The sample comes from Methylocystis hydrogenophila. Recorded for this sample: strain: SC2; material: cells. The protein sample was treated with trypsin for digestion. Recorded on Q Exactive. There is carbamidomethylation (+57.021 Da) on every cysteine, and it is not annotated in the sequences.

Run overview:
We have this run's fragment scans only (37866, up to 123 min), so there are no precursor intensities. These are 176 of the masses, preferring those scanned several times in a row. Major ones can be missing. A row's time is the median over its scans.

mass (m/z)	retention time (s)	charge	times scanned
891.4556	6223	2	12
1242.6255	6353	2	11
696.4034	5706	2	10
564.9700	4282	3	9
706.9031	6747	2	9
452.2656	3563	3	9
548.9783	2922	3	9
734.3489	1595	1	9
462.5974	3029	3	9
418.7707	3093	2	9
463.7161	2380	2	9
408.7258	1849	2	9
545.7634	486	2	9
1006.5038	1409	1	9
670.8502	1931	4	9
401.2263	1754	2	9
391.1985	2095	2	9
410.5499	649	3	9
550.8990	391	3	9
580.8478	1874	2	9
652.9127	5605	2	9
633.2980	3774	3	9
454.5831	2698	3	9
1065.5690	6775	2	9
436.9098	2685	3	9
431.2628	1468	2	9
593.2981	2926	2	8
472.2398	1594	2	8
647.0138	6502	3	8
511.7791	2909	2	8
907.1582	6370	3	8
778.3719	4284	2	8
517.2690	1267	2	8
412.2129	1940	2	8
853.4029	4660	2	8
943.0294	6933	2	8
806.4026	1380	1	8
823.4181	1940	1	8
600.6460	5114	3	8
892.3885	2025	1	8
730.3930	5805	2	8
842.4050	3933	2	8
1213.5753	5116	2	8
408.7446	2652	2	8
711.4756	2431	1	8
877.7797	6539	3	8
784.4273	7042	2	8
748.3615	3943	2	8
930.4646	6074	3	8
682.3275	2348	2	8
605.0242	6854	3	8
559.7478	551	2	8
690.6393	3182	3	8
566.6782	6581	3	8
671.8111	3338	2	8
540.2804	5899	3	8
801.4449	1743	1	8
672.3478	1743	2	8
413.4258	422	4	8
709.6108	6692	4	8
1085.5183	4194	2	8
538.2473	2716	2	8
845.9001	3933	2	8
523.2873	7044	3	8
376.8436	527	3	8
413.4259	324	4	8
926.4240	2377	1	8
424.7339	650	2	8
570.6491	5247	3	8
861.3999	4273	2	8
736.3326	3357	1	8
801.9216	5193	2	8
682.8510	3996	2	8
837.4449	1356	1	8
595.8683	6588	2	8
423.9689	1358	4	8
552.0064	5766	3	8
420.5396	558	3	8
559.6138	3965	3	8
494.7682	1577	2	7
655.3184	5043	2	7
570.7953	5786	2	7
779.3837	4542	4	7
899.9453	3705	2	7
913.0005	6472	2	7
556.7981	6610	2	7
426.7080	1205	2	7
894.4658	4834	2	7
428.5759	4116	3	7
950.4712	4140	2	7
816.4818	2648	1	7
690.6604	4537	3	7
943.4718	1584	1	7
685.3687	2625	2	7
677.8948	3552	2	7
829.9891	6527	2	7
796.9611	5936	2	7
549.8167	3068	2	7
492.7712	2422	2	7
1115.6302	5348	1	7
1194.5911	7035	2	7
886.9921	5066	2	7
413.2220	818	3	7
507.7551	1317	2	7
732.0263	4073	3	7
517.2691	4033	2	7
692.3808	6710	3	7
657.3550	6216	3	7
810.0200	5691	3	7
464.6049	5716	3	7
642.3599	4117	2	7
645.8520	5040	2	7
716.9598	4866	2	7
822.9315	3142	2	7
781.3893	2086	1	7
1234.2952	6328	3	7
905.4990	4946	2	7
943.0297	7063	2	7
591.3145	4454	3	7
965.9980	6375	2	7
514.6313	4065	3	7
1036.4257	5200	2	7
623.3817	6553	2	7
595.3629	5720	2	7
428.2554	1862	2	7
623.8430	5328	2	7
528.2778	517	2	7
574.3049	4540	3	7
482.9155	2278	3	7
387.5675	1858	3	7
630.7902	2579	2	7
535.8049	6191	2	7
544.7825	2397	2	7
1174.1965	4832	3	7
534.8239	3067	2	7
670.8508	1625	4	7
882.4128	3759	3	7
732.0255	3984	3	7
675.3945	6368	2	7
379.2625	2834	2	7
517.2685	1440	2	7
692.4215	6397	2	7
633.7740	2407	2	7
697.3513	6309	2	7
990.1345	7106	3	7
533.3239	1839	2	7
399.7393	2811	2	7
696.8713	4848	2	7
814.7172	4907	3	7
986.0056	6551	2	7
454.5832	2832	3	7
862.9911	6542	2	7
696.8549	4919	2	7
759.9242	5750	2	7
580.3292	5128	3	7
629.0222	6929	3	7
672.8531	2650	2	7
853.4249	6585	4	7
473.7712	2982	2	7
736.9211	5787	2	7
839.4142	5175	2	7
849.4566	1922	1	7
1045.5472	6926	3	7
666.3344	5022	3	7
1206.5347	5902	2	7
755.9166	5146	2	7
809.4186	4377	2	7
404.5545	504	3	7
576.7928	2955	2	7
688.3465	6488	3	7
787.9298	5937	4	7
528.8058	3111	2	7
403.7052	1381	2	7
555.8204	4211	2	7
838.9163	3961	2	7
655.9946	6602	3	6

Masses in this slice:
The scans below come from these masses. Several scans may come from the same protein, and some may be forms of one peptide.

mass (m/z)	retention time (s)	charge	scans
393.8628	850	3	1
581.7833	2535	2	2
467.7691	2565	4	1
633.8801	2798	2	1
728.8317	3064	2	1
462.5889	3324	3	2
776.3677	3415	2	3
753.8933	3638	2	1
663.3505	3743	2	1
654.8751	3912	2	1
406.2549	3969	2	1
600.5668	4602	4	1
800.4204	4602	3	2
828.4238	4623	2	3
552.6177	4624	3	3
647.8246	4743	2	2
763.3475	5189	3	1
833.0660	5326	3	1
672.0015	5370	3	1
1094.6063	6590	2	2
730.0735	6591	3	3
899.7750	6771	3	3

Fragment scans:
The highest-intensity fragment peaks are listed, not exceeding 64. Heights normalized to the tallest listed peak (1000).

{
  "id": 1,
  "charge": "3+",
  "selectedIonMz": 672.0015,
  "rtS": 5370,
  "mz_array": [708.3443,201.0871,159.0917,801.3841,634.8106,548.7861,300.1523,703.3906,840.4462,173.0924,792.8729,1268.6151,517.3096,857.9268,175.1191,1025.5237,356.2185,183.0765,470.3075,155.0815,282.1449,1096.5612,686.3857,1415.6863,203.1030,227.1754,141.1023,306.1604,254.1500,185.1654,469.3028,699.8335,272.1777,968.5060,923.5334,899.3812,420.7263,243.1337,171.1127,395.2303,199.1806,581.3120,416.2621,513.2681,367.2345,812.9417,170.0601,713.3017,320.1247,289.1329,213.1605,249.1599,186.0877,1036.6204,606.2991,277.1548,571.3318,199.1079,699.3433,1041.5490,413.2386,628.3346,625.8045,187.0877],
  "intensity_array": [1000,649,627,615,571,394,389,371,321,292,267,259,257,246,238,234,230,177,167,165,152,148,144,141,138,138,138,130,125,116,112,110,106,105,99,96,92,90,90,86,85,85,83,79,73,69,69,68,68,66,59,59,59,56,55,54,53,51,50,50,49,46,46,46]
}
Match: unknown

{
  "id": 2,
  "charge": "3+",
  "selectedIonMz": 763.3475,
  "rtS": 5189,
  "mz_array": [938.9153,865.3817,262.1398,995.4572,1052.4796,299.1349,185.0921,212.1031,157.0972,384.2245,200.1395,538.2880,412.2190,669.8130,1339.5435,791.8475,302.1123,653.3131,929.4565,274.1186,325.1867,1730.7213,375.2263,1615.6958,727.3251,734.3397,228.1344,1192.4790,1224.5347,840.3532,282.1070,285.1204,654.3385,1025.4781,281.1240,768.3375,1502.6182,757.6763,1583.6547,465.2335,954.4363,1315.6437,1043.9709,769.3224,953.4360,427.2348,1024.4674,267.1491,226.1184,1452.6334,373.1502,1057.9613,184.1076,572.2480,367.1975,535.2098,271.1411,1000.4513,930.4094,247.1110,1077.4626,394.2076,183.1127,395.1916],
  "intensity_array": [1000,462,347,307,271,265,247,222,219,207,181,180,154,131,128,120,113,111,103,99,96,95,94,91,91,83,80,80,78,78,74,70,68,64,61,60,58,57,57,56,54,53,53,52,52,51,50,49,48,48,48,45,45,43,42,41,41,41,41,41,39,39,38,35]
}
Match: SPNIFFEDVAREDDDYLDK
Estimated probability: 99%
Next best: n/a
Source protein: Aldehyde dehydrogenase (F7D13_06010, A0ABX6EFS4, Methylocystis rosea)
What each peak is: 157.0972 -> a2, 184.1076 -> int. PN-28, 185.0921 -> b2, 200.1395 -> int. NI-28, 212.1031 -> int. PN, 228.1344 -> int. NI, 262.1398 -> y2, 271.1411 -> a3, 281.1240 -> b3-18, 282.1070 -> b3-17, 299.1349 -> b3, 325.1867 -> int. PNI, 375.2263 -> y3, 384.2245 -> a4, 394.2076 -> b4-18, 395.1916 -> b4-17, 412.2190 -> b4, 538.2880 -> y4, 653.3131 -> y5, 669.8130 -> y11^2+, 727.3251 -> y12^2+, 734.3397 -> y18^3+, 757.6763 -> precursor-17^3+, 768.3375 -> y6, 791.8475 -> y13^2+, 865.3817 -> y14^2+, 930.4094 -> y15-17^2+, 938.9153 -> y15^2+, 995.4572 -> y16^2+, 1043.9709 -> y17-17^2+, 1052.4796 -> y17^2+

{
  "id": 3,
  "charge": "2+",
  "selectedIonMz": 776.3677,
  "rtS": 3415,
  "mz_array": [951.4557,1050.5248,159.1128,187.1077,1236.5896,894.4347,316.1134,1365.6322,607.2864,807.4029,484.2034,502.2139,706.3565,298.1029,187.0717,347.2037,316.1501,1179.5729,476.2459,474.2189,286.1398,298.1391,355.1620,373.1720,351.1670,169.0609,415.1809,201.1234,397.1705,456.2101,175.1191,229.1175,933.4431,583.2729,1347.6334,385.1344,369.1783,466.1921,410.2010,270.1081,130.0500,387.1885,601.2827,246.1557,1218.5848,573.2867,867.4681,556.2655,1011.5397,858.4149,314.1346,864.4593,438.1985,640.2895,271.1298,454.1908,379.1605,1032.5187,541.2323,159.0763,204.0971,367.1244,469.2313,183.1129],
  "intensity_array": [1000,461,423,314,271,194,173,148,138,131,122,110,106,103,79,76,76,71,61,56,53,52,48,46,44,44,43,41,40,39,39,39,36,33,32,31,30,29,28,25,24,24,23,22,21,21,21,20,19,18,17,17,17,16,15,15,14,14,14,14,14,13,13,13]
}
Match: SVEGEVGSTVMETAR
Estimated probability: 99%
Next best: n/a
Source protein: 2Fe-2S iron-sulfur cluster binding domain-containing protein (EHO51_13585, A0A3G8M9N4, Methylocystis rosea)
What each peak is: 159.0763 -> int. EG-28, 159.1128 -> a2, 169.0609 -> int. EG-18, 175.1191 -> y1, 183.1129 -> int. TV-18, 187.0717 -> int. EG, 187.1077 -> b2, 201.1234 -> int. TV, 229.1175 -> int. VE, 246.1557 -> y2, 286.1398 -> int. VEG, 298.1029 -> int. EGE-18, 298.1391 -> b3-18, 316.1134 -> int. EGE, 316.1501 -> b3, 347.2037 -> y3, 355.1620 -> b4-18, 373.1720 -> b4, 415.1809 -> int. VEGE, 474.2189 -> a5, 476.2459 -> y4, 484.2034 -> b5-18, 502.2139 -> b5, 573.2867 -> a6, 583.2729 -> b6-18, 601.2827 -> b6, 607.2864 -> y5, 640.2895 -> b7-18, 706.3565 -> y6, 807.4029 -> y7, 894.4347 -> y8, 933.4431 -> y9-18, 951.4557 -> y9, 1032.5187 -> y10-18, 1050.5248 -> y10, 1179.5729 -> y11, 1218.5848 -> y12-18, 1236.5896 -> y12, 1365.6322 -> y13

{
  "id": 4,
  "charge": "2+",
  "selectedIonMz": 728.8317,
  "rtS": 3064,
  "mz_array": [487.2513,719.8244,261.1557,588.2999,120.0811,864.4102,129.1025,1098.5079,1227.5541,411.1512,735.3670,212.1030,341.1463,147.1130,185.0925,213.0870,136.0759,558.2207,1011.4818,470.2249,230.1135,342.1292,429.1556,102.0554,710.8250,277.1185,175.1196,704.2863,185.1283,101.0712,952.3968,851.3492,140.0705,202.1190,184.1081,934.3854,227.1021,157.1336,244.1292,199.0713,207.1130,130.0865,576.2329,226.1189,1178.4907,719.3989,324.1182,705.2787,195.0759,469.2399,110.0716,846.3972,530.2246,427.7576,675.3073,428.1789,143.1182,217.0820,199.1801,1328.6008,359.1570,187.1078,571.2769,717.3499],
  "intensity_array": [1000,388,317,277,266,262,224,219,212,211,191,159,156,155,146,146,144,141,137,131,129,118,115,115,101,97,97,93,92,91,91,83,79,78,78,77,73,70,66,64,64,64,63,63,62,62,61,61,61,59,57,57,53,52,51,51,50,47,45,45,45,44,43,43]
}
Match: QTESFEFTPENK
Estimated probability: 99%
Next best: n/a
Source protein: NADH-quinone oxidoreductase subunit NuoE (nuoE, A0ABX6EIK2, Methylocystis rosea)
What each peak is: 101.0712 -> a1, 102.0554 -> E immonium, 120.0811 -> F immonium, 129.1025 -> y1-18, 130.0865 -> y1-17, 147.1130 -> y1, 199.0713 -> int. ES-18, 202.1190 -> a2, 212.1030 -> b2-18, 213.0870 -> b2-17, 217.0820 -> int. ES, 227.1021 -> int. PE, 230.1135 -> b2, 244.1292 -> y2-17, 261.1557 -> y2, 277.1185 -> int. FE, 341.1463 -> b3-18, 342.1292 -> b3-17, 359.1570 -> b3, 428.1789 -> b4-18, 469.2399 -> y4-18, 470.2249 -> y4-17, 487.2513 -> y4, 571.2769 -> y5-17, 576.2329 -> b5-17, 588.2999 -> y5, 704.2863 -> b6-18, 705.2787 -> b6-17, 717.3499 -> y6-18, 719.8244 -> precursor-18^2+, 735.3670 -> y6, 846.3972 -> y7-18, 851.3492 -> b7-18, 864.4102 -> y7, 952.3968 -> b8-18, 1011.4818 -> y8, 1098.5079 -> y9, 1178.4907 -> b10-18, 1227.5541 -> y10, 1328.6008 -> y11

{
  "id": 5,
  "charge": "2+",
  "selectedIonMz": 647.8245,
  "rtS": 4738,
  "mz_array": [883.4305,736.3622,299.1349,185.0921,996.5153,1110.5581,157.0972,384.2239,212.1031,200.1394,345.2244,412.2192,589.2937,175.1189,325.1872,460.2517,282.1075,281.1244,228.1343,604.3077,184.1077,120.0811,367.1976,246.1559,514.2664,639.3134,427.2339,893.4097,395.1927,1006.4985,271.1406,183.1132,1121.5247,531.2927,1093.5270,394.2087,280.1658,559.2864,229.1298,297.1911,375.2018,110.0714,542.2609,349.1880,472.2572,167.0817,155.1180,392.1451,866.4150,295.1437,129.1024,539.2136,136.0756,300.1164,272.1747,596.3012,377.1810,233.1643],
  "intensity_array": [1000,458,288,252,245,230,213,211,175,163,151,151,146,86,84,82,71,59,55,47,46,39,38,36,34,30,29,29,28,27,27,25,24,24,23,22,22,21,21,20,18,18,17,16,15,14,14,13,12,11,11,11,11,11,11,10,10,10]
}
Relative to scan 2, this peptide measures about 993.39 Da lighter. Shared peaks include scan 2's b2, b3 and b4.
Match: SPNIFFEDVAR
Estimated probability: 99%
Next best: n/a
Source protein: Aldehyde dehydrogenase (F7D13_06010, A0ABX6EFS4, Methylocystis rosea)
What each peak is: 120.0811 -> F immonium, 157.0972 -> a2, 167.0817 -> b2-18, 175.1189 -> y1, 184.1077 -> int. PN-28, 185.0921 -> b2, 200.1394 -> int. NI-28, 212.1031 -> int. PN, 228.1343 -> int. NI, 229.1298 -> y2-17, 246.1559 -> y2, 271.1406 -> a3, 281.1244 -> b3-18, 282.1075 -> b3-17, 295.1437 -> int. FF, 299.1349 -> b3, 325.1872 -> int. PNI, 345.2244 -> y3, 375.2018 -> int. NIF, 384.2239 -> a4, 392.1451 -> int. FED, 394.2087 -> b4-18, 395.1927 -> b4-17, 412.2192 -> b4, 460.2517 -> y4, 472.2572 -> int. PNIF, 531.2927 -> a5, 539.2136 -> int. FFED, 542.2609 -> b5-17, 559.2864 -> b5, 589.2937 -> y5, 604.3077 -> y10^2+, 639.3134 -> precursor-17^2+, 736.3622 -> y6, 883.4305 -> y7, 996.5153 -> y8, 1093.5270 -> y9-17, 1110.5581 -> y9

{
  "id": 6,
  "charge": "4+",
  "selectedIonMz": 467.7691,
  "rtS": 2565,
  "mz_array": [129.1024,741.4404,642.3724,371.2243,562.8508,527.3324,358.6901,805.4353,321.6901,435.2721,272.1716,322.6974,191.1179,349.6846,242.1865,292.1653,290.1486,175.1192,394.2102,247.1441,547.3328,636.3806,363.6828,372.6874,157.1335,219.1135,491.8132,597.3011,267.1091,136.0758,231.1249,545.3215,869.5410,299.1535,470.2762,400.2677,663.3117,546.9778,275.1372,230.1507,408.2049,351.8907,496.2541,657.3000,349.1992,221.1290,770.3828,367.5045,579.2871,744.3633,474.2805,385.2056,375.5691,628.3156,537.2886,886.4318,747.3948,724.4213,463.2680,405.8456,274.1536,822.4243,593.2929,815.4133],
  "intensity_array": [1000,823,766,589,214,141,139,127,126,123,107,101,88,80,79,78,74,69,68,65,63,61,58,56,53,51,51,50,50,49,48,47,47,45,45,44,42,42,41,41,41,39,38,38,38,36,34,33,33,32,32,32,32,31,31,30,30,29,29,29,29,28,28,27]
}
Match: TKHETFAALKPPFKPR
Estimated probability: 99%
Next best: n/a
Source protein: a variant or close relative of Aldehyde dehydrogenase (F7D13_06010, A0ABX6EFS4, Methylocystis rosea)
What each peak is: 175.1192 -> y1, 191.1179 -> int. FA-28, 219.1135 -> int. FA, 230.1507 -> b2, 242.1865 -> int. LK, 267.1091 -> int. HE, 272.1716 -> y2, 290.1486 -> b5-18^2+, 299.1535 -> b5^2+, 322.6974 -> y5^2+, 349.1992 -> b3-18, 351.8907 -> y9^3+, 363.6828 -> b6-18^2+, 371.2243 -> y6^2+, 372.6874 -> b6^2+, 375.5691 -> y10^3+, 400.2677 -> y3, 408.2049 -> b7^2+, 435.2721 -> y7^2+, 463.2680 -> precursor-18^4+, 470.2762 -> int. KPPF, 491.8132 -> y8^2+, 496.2541 -> b4, 527.3324 -> y9^2+, 546.9778 -> y14^3+, 547.3328 -> y4, 562.8508 -> y10^2+, 579.2871 -> b5-18, 597.3011 -> b5, 636.3806 -> y11^2+, 724.4213 -> y6-17, 741.4404 -> y6, 744.3633 -> b6, 815.4133 -> b7, 869.5410 -> y7

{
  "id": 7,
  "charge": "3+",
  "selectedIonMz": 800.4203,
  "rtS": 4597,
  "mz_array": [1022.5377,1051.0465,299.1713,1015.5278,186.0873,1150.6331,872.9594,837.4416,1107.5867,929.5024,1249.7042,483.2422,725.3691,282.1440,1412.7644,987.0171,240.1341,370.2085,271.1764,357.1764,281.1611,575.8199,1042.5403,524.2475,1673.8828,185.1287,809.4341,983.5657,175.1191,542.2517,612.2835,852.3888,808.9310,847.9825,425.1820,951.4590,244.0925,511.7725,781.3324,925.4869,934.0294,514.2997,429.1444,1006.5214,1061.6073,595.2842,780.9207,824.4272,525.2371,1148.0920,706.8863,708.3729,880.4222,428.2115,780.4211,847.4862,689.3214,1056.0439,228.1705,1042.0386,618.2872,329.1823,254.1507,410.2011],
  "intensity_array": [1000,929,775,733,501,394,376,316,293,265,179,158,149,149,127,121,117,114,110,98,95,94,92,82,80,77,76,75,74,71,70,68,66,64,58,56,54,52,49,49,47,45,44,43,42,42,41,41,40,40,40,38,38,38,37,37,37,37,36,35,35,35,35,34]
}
Match: NALAGDLAGGFYVKPTVLEGHNR
Estimated probability: 99%
Next best: n/a
Source protein: Aldehyde dehydrogenase (F7D13_06010, A0ABX6EFS4, Methylocystis rosea)
What each peak is: 175.1191 -> y1, 185.1287 -> int. AL, 186.0873 -> b2, 228.1705 -> int. VK, 244.0925 -> int. AGD, 271.1764 -> a3, 281.1611 -> b3-18, 282.1440 -> b3-17, 299.1713 -> b3, 357.1764 -> int. LAGD, 370.2085 -> b4, 410.2011 -> b5-17, 425.1820 -> int. GGFY, 483.2422 -> y4, 511.7725 -> y9^2+, 524.2475 -> b6-18, 542.2517 -> b6, 575.8199 -> y10^2+, 612.2835 -> y5, 706.8863 -> y12^2+, 708.3729 -> b8-18, 725.3691 -> y6, 780.4211 -> y13^2+, 780.9207 -> y13^2+ 13C, 808.9310 -> y14^2+, 809.4341 -> y14^2+ 13C, 837.4416 -> y15^2+, 872.9594 -> y16^2+, 925.4869 -> y8, 929.5024 -> y17^2+, 987.0171 -> y18^2+, 1006.5214 -> y19-18^2+, 1015.5278 -> y19^2+, 1022.5377 -> y9, 1042.0386 -> y20-18^2+, 1042.5403 -> y20-17^2+, 1051.0465 -> y20^2+, 1056.0439 -> b21^2+, 1107.5867 -> y21^2+, 1150.6331 -> y10, 1249.7042 -> y11, 1412.7644 -> y12, 1673.8828 -> y15

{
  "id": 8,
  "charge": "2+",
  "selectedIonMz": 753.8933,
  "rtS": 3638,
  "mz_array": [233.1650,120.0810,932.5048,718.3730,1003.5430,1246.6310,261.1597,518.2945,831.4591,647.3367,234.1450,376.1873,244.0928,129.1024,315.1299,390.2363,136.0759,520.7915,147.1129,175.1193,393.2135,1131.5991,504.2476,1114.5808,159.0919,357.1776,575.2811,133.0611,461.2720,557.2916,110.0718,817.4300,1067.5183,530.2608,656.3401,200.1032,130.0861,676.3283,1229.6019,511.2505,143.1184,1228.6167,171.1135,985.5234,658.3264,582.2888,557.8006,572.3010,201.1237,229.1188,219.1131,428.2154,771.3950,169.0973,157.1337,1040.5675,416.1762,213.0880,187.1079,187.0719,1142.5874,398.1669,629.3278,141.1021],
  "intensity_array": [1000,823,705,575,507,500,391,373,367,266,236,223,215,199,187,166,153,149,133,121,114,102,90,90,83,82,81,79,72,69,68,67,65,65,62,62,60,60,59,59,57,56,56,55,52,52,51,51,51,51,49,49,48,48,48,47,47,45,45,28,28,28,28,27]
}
Match: FLDQATLAEGAGVSK
Estimated probability: 99%
Next best: n/a
Source protein: ATP phosphoribosyltransferase regulatory subunit (F7D13_14285, A0ABX6EME6, Methylocystis rosea)
What each peak is: 120.0810 -> F immonium, 129.1024 -> y1-18, 130.0861 -> y1-17, 147.1129 -> y1, 169.0973 -> int. VS-18, 187.0719 -> int. EG, 187.1079 -> int. VS, 200.1032 -> int. QA, 201.1237 -> int. LD-28, 229.1188 -> int. LD, 233.1650 -> a2, 234.1450 -> y2, 244.0928 -> int. DQ, 261.1597 -> b2, 315.1299 -> int. DQA, 357.1776 -> int. LDQ, 376.1873 -> b3, 390.2363 -> y4, 416.1762 -> int. DQAT, 428.2154 -> int. LDQA, 461.2720 -> y5, 504.2476 -> b4, 518.2945 -> y6, 575.2811 -> b5, 629.3278 -> y7-18, 647.3367 -> y7, 658.3264 -> b6-18, 676.3283 -> b6, 718.3730 -> y8, 831.4591 -> y9, 932.5048 -> y10, 985.5234 -> y11-18, 1003.5430 -> y11, 1114.5808 -> y12-17, 1131.5991 -> y12, 1228.6167 -> y13-18, 1229.6019 -> y13-17, 1246.6310 -> y13

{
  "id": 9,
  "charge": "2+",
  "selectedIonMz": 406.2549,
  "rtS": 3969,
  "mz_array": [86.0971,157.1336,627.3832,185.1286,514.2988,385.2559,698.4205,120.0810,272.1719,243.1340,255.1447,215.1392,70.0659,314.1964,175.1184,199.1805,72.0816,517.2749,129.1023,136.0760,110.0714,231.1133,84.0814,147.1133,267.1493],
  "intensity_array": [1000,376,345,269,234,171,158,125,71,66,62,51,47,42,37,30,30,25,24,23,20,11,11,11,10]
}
Match: LALELPR
Estimated probability: 99%
Next best: n/a
Source protein: HAD family hydrolase (EHO51_05485, A0A3G8M4J1, Methylocystis rosea)
What each peak is: 70.0659 -> P immonium, 86.0971 -> L/I immonium, 157.1336 -> a2, 175.1184 -> y1, 185.1286 -> b2, 215.1392 -> int. LE-28, 243.1340 -> int. LE, 255.1447 -> y2-17, 272.1719 -> y2, 314.1964 -> y5^2+, 385.2559 -> y3, 514.2988 -> y4, 627.3832 -> y5, 698.4205 -> y6

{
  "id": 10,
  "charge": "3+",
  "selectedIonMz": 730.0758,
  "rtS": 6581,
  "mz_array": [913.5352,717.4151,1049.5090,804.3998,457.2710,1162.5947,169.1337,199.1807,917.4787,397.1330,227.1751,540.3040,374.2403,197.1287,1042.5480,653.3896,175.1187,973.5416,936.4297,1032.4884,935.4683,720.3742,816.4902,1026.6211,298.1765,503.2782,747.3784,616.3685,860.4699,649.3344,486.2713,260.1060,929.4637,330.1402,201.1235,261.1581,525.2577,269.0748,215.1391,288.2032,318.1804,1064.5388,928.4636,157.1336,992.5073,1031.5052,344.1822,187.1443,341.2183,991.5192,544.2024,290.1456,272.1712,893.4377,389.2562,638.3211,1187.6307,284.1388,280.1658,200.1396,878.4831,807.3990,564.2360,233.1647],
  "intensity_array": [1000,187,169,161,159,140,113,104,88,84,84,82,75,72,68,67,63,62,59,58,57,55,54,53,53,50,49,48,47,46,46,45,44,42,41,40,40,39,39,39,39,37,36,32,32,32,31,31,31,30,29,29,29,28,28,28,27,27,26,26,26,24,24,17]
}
Match: LIMQYASQNLIPVTLELGGK
Estimated probability: 99%
Next best: n/a
Source protein: Aldehyde dehydrogenase (F7D13_06010, A0ABX6EFS4, Methylocystis rosea)
What each peak is: 169.1337 -> int. PV-28, 187.1443 -> int. TL-28, 197.1287 -> int. PV, 199.1807 -> a2, 201.1235 -> int. VT, 215.1391 -> int. TL, 227.1751 -> b2, 260.1060 -> int. MQ, 261.1581 -> y3, 280.1658 -> int. PVT-18, 298.1765 -> int. PVT, 330.1402 -> int. SQN, 341.2183 -> int. NLI, 344.1822 -> int. TLE, 374.2403 -> y4, 457.2710 -> y9^2+, 486.2713 -> b4, 503.2782 -> y5, 540.3040 -> int. PVTLE, 616.3685 -> y6, 649.3344 -> b5, 653.3896 -> int. PVTLEL, 717.4151 -> y7, 720.3742 -> b6, 807.3990 -> b7, 816.4902 -> y8, 913.5352 -> y9, 935.4683 -> b8, 1026.6211 -> y10, 1031.5052 -> b9-18, 1032.4884 -> b9-17, 1049.5090 -> b9, 1162.5947 -> b10

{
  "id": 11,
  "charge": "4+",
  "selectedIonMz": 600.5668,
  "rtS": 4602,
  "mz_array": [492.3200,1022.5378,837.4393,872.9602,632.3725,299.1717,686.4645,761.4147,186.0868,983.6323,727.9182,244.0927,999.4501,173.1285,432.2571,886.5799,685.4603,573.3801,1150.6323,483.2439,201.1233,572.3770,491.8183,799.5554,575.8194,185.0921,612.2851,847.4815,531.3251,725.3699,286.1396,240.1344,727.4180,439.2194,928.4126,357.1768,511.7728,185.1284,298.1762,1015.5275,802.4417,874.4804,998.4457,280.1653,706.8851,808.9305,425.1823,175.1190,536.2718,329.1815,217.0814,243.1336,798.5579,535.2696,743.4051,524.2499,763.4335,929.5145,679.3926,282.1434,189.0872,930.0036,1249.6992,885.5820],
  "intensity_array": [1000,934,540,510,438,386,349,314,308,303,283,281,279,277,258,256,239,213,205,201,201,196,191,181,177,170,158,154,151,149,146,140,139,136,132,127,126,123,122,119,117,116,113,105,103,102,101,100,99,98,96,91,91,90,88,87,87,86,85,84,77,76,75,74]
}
The same neutral mass as scan 7, at another charge and at about the same time. Shared peaks include scan 7's y10, y10^2+, y11, y12^2+, y14^2+, y15^2+, y16^2+ and y19^2+.
Match: NALAGDLAGGFYVKPTVLEGHNR
Estimated probability: 99%
Next best: n/a
Source protein: Aldehyde dehydrogenase (F7D13_06010, A0ABX6EFS4, Methylocystis rosea)
What each peak is: 175.1190 -> y1, 186.0868 -> b2, 244.0927 -> int. AGD, 280.1653 -> int. PTV-18, 282.1434 -> b3-17, 286.1396 -> int. GDL, 298.1762 -> int. PTV, 299.1717 -> b3, 357.1768 -> int. LAGD, 425.1823 -> int. GGFY, 483.2439 -> y4, 511.7728 -> y9^2+, 524.2499 -> b6-18, 575.8194 -> y10^2+, 612.2851 -> y5, 706.8851 -> y12^2+, 725.3699 -> y6, 808.9305 -> y14^2+, 837.4393 -> y15^2+, 872.9602 -> y16^2+, 1015.5275 -> y19^2+, 1022.5378 -> y9, 1150.6323 -> y10, 1249.6992 -> y11

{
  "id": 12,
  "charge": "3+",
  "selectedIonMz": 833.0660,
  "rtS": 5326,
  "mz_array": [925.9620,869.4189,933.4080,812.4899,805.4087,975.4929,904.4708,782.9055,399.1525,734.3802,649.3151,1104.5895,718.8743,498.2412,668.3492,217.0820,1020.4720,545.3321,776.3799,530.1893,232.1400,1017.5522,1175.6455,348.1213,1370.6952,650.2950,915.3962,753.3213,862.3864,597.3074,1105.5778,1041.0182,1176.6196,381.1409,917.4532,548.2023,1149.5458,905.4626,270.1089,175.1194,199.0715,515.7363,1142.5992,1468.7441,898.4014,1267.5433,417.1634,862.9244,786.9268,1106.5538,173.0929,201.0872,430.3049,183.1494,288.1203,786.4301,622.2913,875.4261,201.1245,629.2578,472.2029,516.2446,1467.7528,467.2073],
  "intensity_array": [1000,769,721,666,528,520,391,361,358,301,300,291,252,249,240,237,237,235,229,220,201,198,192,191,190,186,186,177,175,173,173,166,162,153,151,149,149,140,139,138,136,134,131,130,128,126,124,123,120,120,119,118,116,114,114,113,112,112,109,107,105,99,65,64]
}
Match: EAAEM(+15.99)VLADDNFASIVHAVHEGR
Estimated probability: 99%
Next best: n/a
Source protein: HAD family hydrolase (EHO51_05485, A0A3G8M4J1, Methylocystis rosea)
What each peak is: 173.0929 -> a2, 175.1194 -> y1, 201.0872 -> b2, 201.1245 -> int. SI, 232.1400 -> y2, 348.1213 -> int. AEM(+15.99), 498.2412 -> y4, 530.1893 -> b5-18, 548.2023 -> b5, 597.3074 -> y5, 629.2578 -> b6-18, 668.3492 -> y6, 718.8743 -> y13^2+, 776.3799 -> y14^2+, 805.4087 -> y7, 869.4189 -> y16^2+, 904.4708 -> y8, 917.4532 -> y17-17^2+, 925.9620 -> y17^2+, 975.4929 -> y18^2+, 1017.5522 -> y9, 1104.5895 -> y10, 1175.6455 -> y11

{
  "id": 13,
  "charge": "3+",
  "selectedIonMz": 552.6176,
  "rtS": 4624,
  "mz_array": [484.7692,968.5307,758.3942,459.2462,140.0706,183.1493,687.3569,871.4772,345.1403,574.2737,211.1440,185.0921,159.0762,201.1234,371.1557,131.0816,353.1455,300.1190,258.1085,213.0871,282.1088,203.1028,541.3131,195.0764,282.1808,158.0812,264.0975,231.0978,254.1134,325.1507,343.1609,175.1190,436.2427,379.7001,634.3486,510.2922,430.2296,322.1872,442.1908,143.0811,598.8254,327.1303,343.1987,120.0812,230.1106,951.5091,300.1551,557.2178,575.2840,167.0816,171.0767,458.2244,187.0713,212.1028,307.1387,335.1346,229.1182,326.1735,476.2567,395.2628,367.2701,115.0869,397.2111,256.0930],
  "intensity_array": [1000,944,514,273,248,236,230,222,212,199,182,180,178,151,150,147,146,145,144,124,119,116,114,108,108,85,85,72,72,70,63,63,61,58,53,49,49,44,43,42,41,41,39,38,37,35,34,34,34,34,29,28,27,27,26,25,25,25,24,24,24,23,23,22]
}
Match: ETSAADIPLAIDHFR
Estimated probability: 99%
Next best: n/a
Source protein: Aldehyde dehydrogenase (F7D13_06010, A0ABX6EFS4, Methylocystis rosea)
What each peak is: 115.0869 -> int. AA-28, 120.0812 -> F immonium, 131.0816 -> int. SA-28, 143.0811 -> int. AA, 159.0762 -> int. SA, 175.1190 -> y1, 183.1493 -> int. IP-28, 187.0713 -> int. AD, 201.1234 -> int. DI-28, 203.1028 -> a2, 211.1440 -> int. IP, 213.0871 -> b2-18, 229.1182 -> int. DI, 231.0978 -> b2, 258.1085 -> int. AAD, 282.1808 -> int. PLA, 300.1190 -> b3-18, 300.1551 -> int. ADI, 322.1872 -> y2, 326.1735 -> int. DIP, 345.1403 -> int. SAAD, 371.1557 -> b4-18, 379.7001 -> y6^2+, 395.2628 -> int. IPLA, 397.2111 -> int. ADIP, 436.2427 -> y7^2+, 442.1908 -> b5-18, 459.2462 -> y3, 476.2567 -> y8-17^2+, 484.7692 -> y8^2+, 510.2922 -> int. PLAID, 541.3131 -> y9^2+, 557.2178 -> b6-18, 574.2737 -> y4, 598.8254 -> y10^2+, 634.3486 -> y11^2+, 687.3569 -> y5, 758.3942 -> y6, 871.4772 -> y7, 951.5091 -> y8-17, 968.5307 -> y8

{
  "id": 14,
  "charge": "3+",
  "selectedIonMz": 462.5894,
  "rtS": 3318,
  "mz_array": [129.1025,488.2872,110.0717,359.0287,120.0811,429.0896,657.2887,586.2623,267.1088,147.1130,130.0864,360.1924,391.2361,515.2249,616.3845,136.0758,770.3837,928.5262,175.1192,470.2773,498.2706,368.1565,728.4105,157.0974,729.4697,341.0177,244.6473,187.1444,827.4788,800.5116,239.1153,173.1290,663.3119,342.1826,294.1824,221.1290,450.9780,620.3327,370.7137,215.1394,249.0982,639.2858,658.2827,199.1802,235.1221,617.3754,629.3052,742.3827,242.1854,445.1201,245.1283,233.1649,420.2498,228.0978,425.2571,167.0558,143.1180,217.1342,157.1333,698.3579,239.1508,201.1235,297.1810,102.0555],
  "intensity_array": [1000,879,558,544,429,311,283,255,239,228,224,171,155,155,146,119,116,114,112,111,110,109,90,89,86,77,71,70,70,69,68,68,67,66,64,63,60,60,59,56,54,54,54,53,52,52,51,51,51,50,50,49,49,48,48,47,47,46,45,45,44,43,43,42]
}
Match: HETFAALKPPFK
Estimated probability: 99%
Next best: n/a
Source protein: Aldehyde dehydrogenase (F7D13_06010, A0ABX6EFS4, Methylocystis rosea)
What each peak is: 102.0555 -> E immonium, 110.0717 -> H immonium, 120.0811 -> F immonium, 129.1025 -> y1-18, 130.0864 -> y1-17, 147.1130 -> y1, 217.1342 -> int. PF-28, 239.1153 -> a2, 242.1854 -> int. LK, 244.6473 -> y4^2+, 245.1283 -> int. PF, 249.0982 -> b2-18, 267.1088 -> b2, 294.1824 -> y2, 342.1826 -> int. PPF, 368.1565 -> b3, 391.2361 -> y3, 470.2773 -> y4-18, 488.2872 -> y4, 498.2706 -> b9^2+, 515.2249 -> b4, 586.2623 -> b5, 616.3845 -> y5, 620.3327 -> b11^2+, 639.2858 -> b6-18, 729.4697 -> y6, 770.3837 -> b7, 800.5116 -> y7

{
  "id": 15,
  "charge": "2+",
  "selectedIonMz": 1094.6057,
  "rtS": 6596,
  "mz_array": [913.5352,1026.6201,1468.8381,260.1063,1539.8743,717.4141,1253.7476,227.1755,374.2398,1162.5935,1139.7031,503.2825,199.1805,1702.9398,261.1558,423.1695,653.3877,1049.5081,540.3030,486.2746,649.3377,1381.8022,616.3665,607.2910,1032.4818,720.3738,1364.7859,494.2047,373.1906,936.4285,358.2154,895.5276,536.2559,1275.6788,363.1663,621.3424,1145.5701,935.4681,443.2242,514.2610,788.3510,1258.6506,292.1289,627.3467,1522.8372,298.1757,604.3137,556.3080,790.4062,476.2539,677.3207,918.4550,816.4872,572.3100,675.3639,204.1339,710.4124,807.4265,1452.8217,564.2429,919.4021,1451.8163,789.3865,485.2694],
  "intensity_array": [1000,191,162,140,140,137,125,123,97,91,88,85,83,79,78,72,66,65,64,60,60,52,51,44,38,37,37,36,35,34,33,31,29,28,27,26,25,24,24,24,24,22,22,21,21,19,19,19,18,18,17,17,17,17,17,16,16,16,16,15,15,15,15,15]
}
Same neutral mass as scan 10, in a different charge state and at about the same time. Recurring here: that scan's y3, y4, y5, y6, y7, y8, y9 and y10.
Match: LIMQYASQNLIPVTLELGGK
Estimated probability: 99%
Next best: n/a
Source protein: Aldehyde dehydrogenase (F7D13_06010, A0ABX6EFS4, Methylocystis rosea)
What each peak is: 199.1805 -> a2, 204.1339 -> y2, 227.1755 -> b2, 260.1063 -> int. MQ, 261.1558 -> y3, 292.1289 -> int. QY, 298.1757 -> int. PVT, 358.2154 -> b3, 363.1663 -> int. QYA, 373.1906 -> int. IMQ, 374.2398 -> y4, 423.1695 -> int. MQY, 443.2242 -> int. SQNL, 485.2694 -> y5-18, 486.2746 -> b4, 494.2047 -> int. MQYA, 503.2825 -> y5, 536.2559 -> int. IMQY, 540.3030 -> int. PVTLE, 616.3665 -> y6, 621.3424 -> a5, 649.3377 -> b5, 653.3877 -> int. PVTLEL, 717.4141 -> y7, 720.3738 -> b6, 816.4872 -> y8, 895.5276 -> y9-18, 913.5352 -> y9, 935.4681 -> b8, 1026.6201 -> y10, 1032.4818 -> b9-17, 1049.5081 -> b9, 1139.7031 -> y11, 1145.5701 -> b10-17, 1162.5935 -> b10, 1253.7476 -> y12, 1258.6506 -> b11-17, 1275.6788 -> b11, 1364.7859 -> y13-17, 1381.8022 -> y13, 1451.8163 -> y14-17, 1452.8217 -> y14-17 13C, 1468.8381 -> y14, 1522.8372 -> y15-17, 1539.8743 -> y15, 1702.9398 -> y16

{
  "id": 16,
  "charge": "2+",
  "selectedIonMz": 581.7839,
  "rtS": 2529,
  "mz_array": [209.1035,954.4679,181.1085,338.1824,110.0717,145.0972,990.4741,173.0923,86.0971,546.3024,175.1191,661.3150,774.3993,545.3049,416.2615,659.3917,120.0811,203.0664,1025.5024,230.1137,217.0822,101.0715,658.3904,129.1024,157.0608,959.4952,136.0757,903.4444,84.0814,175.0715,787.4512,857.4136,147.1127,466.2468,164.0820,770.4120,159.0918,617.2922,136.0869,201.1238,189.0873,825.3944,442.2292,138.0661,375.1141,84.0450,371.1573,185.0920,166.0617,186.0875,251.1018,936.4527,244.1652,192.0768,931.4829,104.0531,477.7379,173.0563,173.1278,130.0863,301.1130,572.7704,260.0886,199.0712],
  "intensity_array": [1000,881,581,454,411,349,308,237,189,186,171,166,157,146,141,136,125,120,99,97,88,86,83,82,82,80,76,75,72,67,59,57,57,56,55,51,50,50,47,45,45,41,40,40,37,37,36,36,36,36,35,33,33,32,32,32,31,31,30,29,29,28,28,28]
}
Match: HAPSFAVDYR
Estimated probability: 98%
Next best: n/a
Source protein: NAD-dependent epimerase/dehydratase family protein (EHO51_01600, A0A3G8M3F2, Methylocystis rosea)
What each peak is: 110.0717 -> H immonium, 120.0811 -> F immonium, 136.0757 -> Y immonium, 175.1191 -> y1, 181.1085 -> a2, 185.0920 -> int. PS, 209.1035 -> b2, 338.1824 -> y2, 477.7379 -> y8^2+, 617.2922 -> int. PSFAVD, 825.3944 -> b8, 857.4136 -> y7, 936.4527 -> y8-18, 954.4679 -> y8, 1025.5024 -> y9

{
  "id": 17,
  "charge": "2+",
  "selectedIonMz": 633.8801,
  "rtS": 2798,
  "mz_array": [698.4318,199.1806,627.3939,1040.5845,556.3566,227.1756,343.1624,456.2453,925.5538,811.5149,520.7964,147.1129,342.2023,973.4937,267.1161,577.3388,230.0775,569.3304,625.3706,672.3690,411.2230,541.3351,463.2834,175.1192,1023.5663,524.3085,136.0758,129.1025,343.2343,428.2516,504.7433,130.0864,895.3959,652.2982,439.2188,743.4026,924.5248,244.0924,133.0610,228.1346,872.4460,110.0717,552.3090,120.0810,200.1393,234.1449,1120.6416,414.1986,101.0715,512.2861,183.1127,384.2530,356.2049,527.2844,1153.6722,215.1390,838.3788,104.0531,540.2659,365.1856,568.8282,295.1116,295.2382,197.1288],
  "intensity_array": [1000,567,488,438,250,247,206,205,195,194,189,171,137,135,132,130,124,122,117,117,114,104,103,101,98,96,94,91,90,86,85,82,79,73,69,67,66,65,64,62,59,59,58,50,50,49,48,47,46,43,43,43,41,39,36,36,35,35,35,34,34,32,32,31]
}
Match: LLDNLAAGRPVK
Estimated probability: 99%
Next best: n/a
Source protein: NADH-quinone oxidoreductase subunit NuoE (nuoE, A0ABX6EIK2, Methylocystis rosea)
What each peak is: 129.1025 -> y1-18, 130.0864 -> y1-17, 147.1129 -> y1, 197.1288 -> int. PV, 199.1806 -> a2, 200.1393 -> int. NL-28, 227.1756 -> b2, 228.1346 -> int. NL, 230.0775 -> int. DN, 342.2023 -> b3, 343.1624 -> int. LDN, 343.2343 -> y3, 356.2049 -> int. AAGR, 414.1986 -> int. DNLA, 428.2516 -> a4, 439.2188 -> b4-17, 456.2453 -> b4, 463.2834 -> y9^2+, 512.2861 -> y10-17^2+, 520.7964 -> y10^2+, 541.3351 -> a5, 556.3566 -> y5, 568.8282 -> y11-17^2+, 569.3304 -> b5, 577.3388 -> y11^2+, 625.3706 -> precursor-17^2+, 627.3939 -> y6, 698.4318 -> y7, 811.5149 -> y8, 924.5248 -> b9, 925.5538 -> y9, 1023.5663 -> y10-17, 1040.5845 -> y10, 1120.6416 -> b11, 1153.6722 -> y11

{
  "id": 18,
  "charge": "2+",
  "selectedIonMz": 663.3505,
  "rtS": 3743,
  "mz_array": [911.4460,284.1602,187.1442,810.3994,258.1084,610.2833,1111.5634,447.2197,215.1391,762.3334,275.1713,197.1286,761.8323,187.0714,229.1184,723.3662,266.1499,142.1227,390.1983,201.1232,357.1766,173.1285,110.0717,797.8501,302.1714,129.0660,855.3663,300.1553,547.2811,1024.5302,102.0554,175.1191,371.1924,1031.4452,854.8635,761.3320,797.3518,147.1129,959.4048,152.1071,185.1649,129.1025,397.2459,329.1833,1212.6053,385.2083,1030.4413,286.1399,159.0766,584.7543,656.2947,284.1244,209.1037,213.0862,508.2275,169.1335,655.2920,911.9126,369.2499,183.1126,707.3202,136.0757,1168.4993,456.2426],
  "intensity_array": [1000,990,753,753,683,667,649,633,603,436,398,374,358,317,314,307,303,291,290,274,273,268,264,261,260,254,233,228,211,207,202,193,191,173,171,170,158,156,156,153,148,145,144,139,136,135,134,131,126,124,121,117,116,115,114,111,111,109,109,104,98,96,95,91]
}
Match: LTSLTSLYGDGAK
Estimated probability: 99%
Next best: n/a
Source protein: NADH-quinone oxidoreductase subunit NuoE (nuoE, A0ABX6EIK2, Methylocystis rosea)
What each peak is: 129.0660 -> int. GA, 129.1025 -> y1-18, 136.0757 -> Y immonium, 147.1129 -> y1, 187.1442 -> a2, 197.1286 -> b2-18, 201.1232 -> y2-17, 215.1391 -> b2, 275.1713 -> y3, 284.1602 -> b3-18, 302.1714 -> b3, 390.1983 -> y4, 397.2459 -> b4-18, 447.2197 -> y5, 547.2811 -> y11-18^2+, 610.2833 -> y6, 723.3662 -> y7, 810.3994 -> y8, 911.4460 -> y9, 1024.5302 -> y10, 1111.5634 -> y11, 1212.6053 -> y12

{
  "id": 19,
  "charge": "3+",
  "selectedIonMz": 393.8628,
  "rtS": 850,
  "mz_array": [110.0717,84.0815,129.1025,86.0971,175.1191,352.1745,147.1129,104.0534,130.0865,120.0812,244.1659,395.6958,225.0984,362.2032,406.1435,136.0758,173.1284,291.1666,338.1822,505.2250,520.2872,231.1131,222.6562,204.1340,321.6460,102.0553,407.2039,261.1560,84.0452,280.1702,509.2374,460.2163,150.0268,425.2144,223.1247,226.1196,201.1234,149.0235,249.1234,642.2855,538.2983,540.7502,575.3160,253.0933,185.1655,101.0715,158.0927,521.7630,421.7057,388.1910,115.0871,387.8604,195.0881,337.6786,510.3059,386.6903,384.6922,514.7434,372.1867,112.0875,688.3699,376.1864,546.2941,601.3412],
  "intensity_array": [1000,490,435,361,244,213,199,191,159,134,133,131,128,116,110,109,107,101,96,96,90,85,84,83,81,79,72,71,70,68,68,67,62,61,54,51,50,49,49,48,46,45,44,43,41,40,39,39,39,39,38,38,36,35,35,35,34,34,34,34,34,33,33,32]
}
Match: no reliable match

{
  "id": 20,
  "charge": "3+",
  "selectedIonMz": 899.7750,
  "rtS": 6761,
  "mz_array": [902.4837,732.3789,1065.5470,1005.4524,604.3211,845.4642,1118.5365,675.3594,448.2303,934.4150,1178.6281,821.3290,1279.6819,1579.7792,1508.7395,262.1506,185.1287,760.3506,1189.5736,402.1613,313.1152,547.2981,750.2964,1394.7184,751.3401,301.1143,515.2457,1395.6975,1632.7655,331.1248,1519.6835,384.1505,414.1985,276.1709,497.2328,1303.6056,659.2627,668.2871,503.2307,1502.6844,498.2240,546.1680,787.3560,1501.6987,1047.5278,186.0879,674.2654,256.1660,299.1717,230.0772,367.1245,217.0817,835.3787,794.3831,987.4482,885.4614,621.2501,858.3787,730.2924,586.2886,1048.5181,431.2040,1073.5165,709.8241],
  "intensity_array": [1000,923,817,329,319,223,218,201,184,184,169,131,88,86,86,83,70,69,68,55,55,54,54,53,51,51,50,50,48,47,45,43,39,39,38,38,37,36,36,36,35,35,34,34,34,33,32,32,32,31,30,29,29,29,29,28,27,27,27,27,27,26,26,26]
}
Match: FKDDDEALAIANDTLYGLGAGVWSR
Estimated probability: 99%
Next best: n/a
Source protein: Aldehyde dehydrogenase (F7D13_06010, A0ABX6EFS4, Methylocystis rosea)
What each peak is: 185.1287 -> int. AL, 186.0879 -> int. AN, 217.0817 -> int. DT, 230.0772 -> int. ND, 256.1660 -> int. ALA, 262.1506 -> y2, 276.1709 -> b2, 299.1717 -> int. IAN, 301.1143 -> int. AND, 313.1152 -> int. NDT-18, 331.1248 -> int. NDT, 402.1613 -> b7-18^2+, 414.1985 -> int. IAND, 431.2040 -> y3-17, 448.2303 -> y3, 503.2307 -> b9^2+, 547.2981 -> y4, 586.2886 -> b11-18^2+, 604.3211 -> y5, 621.2501 -> b5, 675.3594 -> y6, 709.8241 -> b13^2+, 732.3789 -> y7, 750.2964 -> b6, 751.3401 -> b14-18^2+, 760.3506 -> b14^2+, 821.3290 -> b7, 845.4642 -> y8, 885.4614 -> y9-17, 902.4837 -> y9, 934.4150 -> b8, 987.4482 -> b9-18, 1005.4524 -> b9, 1047.5278 -> y10-18, 1048.5181 -> y10-17, 1065.5470 -> y10, 1118.5365 -> b10, 1178.6281 -> y11, 1189.5736 -> b11, 1279.6819 -> y12, 1303.6056 -> b12, 1394.7184 -> y13, 1508.7395 -> y14, 1519.6835 -> b14, 1579.7792 -> y15, 1632.7655 -> b15

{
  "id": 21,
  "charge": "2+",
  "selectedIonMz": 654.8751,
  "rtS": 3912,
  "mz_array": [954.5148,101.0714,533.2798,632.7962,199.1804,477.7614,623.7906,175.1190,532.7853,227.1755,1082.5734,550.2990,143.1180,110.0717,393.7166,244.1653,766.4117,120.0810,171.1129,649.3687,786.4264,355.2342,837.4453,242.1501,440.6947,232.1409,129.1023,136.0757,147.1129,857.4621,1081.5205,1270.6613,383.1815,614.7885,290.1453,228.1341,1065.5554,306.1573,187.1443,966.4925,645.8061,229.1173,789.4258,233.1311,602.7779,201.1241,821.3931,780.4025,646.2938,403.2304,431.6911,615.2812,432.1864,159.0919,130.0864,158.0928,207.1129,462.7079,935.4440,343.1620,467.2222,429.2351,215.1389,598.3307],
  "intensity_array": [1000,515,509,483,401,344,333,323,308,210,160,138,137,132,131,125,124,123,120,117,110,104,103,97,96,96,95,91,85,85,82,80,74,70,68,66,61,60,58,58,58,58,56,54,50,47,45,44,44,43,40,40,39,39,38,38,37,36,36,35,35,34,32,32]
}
Match: LLQPAHVFLDR
Estimated probability: 99%
Next best: n/a
Source protein: ATP phosphoribosyltransferase regulatory subunit (F7D13_14285, A0ABX6EME6, Methylocystis rosea)
What each peak is: 101.0714 -> Q immonium, 110.0717 -> H immonium, 120.0810 -> F immonium, 158.0928 -> y1-17, 175.1190 -> y1, 199.1804 -> a2, 201.1241 -> int. LD-28, 227.1755 -> b2, 229.1173 -> int. LD, 242.1501 -> int. LQ, 290.1453 -> y2, 306.1573 -> int. PAH, 355.2342 -> b3, 393.7166 -> y6^2+, 403.2304 -> y3, 429.2351 -> y7^2+, 477.7614 -> y8^2+, 532.7853 -> y9-18^2+, 550.2990 -> y4, 598.3307 -> y10^2+, 649.3687 -> y5, 786.4264 -> y6, 857.4621 -> y7, 954.5148 -> y8, 1065.5554 -> y9-17, 1082.5734 -> y9
Probably mixed in: GGLDEAISVYER, 2+, precursor 654.82. Ions: 228.1341 -> b3, 343.1620 -> b4, 467.2222 -> y3, 766.4117 -> y6, 837.4453 -> y7, 966.4925 -> y8, 1081.5205 -> y9

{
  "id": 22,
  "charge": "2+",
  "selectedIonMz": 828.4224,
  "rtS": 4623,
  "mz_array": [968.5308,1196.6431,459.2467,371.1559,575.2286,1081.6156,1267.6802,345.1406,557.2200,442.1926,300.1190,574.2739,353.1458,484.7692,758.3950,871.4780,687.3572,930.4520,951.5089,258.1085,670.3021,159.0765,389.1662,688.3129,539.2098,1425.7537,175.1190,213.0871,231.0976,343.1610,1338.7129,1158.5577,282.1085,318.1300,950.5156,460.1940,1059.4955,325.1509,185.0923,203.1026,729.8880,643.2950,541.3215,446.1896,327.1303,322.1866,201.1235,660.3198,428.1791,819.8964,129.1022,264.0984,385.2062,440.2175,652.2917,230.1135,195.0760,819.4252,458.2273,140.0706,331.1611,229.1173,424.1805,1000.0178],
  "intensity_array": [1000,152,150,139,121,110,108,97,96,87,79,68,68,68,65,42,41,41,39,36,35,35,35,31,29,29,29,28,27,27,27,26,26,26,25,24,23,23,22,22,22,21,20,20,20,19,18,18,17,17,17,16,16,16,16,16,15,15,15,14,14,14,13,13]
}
The same neutral mass as scan 13, at another charge and at about the same time. Recurring here: that scan's y2, y3, y4, y5, y6, y7, y8 and y8^2+.
Match: ETSAADIPLAIDHFR
Estimated probability: 99%
Next best: n/a
Source protein: Aldehyde dehydrogenase (F7D13_06010, A0ABX6EFS4, Methylocystis rosea)
What each peak is: 159.0765 -> int. SA, 175.1190 -> y1, 201.1235 -> int. DI-28, 203.1026 -> a2, 213.0871 -> b2-18, 229.1173 -> int. DI, 230.1135 -> int. SAA, 231.0976 -> b2, 258.1085 -> int. AAD, 300.1190 -> b3-18, 318.1300 -> b3, 322.1866 -> y2, 331.1611 -> int. TSAA, 345.1406 -> int. SAAD, 371.1559 -> b4-18, 389.1662 -> b4, 442.1926 -> b5-18, 459.2467 -> y3, 484.7692 -> y8^2+, 557.2200 -> b6-18, 574.2739 -> y4, 575.2286 -> b6, 660.3198 -> a7, 670.3021 -> b7-18, 687.3572 -> y5, 688.3129 -> b7, 758.3950 -> y6, 819.4252 -> precursor-18^2+, 871.4780 -> y7, 950.5156 -> y8-18, 951.5089 -> y8-17, 968.5308 -> y8, 1081.6156 -> y9, 1196.6431 -> y10, 1267.6802 -> y11, 1338.7129 -> y12, 1425.7537 -> y13
Probably mixed in: GVVEIVEPELSEAER, 2+, precursor 828.43. Ions: 385.2062 -> b4, 930.4520 -> y8, 1059.4955 -> y9, 1158.5577 -> y10

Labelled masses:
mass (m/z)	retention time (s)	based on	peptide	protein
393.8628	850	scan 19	unknown	-
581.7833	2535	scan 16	HAPSFAVDYR	NAD-dependent epimerase/dehydratase family protein (A0A3G8M3F2)
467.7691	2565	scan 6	TKHETFAALKPPFKPR	a variant or close relative of Aldehyde dehydrogenase (A0ABX6EFS4)
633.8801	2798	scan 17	LLDNLAAGRPVK	nuoE
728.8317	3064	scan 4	QTESFEFTPENK	nuoE
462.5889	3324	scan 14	HETFAALKPPFK	Aldehyde dehydrogenase (A0ABX6EFS4)
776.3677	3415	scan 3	SVEGEVGSTVMETAR	2Fe-2S iron-sulfur cluster binding domain-containing protein (A0A3G8M9N4)
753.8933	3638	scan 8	FLDQATLAEGAGVSK	ATP phosphoribosyltransferase regulatory subunit (A0ABX6EME6)
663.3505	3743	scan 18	LTSLTSLYGDGAK	nuoE
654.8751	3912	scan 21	LLQPAHVFLDR	ATP phosphoribosyltransferase regulatory subunit (A0ABX6EME6)
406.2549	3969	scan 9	LALELPR	HAD family hydrolase (A0A3G8M4J1)
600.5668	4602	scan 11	NALAGDLAGGFYVKPTVLEGHNR	Aldehyde dehydrogenase (A0ABX6EFS4)
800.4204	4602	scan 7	NALAGDLAGGFYVKPTVLEGHNR	Aldehyde dehydrogenase (A0ABX6EFS4)
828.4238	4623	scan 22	ETSAADIPLAIDHFR	Aldehyde dehydrogenase (A0ABX6EFS4)
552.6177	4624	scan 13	ETSAADIPLAIDHFR	Aldehyde dehydrogenase (A0ABX6EFS4)
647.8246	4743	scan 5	SPNIFFEDVAR	Aldehyde dehydrogenase (A0ABX6EFS4)
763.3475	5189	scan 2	SPNIFFEDVAREDDDYLDK	Aldehyde dehydrogenase (A0ABX6EFS4)
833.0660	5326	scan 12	EAAEM(+15.99)VLADDNFASIVHAVHEGR	HAD family hydrolase (A0A3G8M4J1)
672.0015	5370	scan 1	unknown	-
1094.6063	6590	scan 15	LIMQYASQNLIPVTLELGGK	Aldehyde dehydrogenase (A0ABX6EFS4)
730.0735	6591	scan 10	LIMQYASQNLIPVTLELGGK	Aldehyde dehydrogenase (A0ABX6EFS4)
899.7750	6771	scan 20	FKDDDEALAIANDTLYGLGAGVWSR	Aldehyde dehydrogenase (A0ABX6EFS4)

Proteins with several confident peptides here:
- Scans 2, 5, 6, 7, 10, 11, 13, 14, 15, 20 and 22: 8 peptides of Aldehyde dehydrogenase (F7D13_06010, A0ABX6EFS4, Methylocystis rosea) or of its close relatives.
- Scans 4, 17 and 18: 3 peptides of NADH-quinone oxidoreductase subunit NuoE (nuoE, A0ABX6EIK2, Methylocystis rosea). These scans cover residues 10-21, 165-176 and 192-204 of its 204 residues.
- Scans 8 and 21: 2 peptides of ATP phosphoribosyltransferase regulatory subunit (F7D13_14285, A0ABX6EME6, Methylocystis rosea). These scans cover residues 37-47 and 244-258 of its 383 residues.
- Scans 9 and 12: 2 peptides of HAD family hydrolase (EHO51_05485, A0A3G8M4J1, Methylocystis rosea). These scans cover residues 429-435 and 664-686 of its 1214 residues.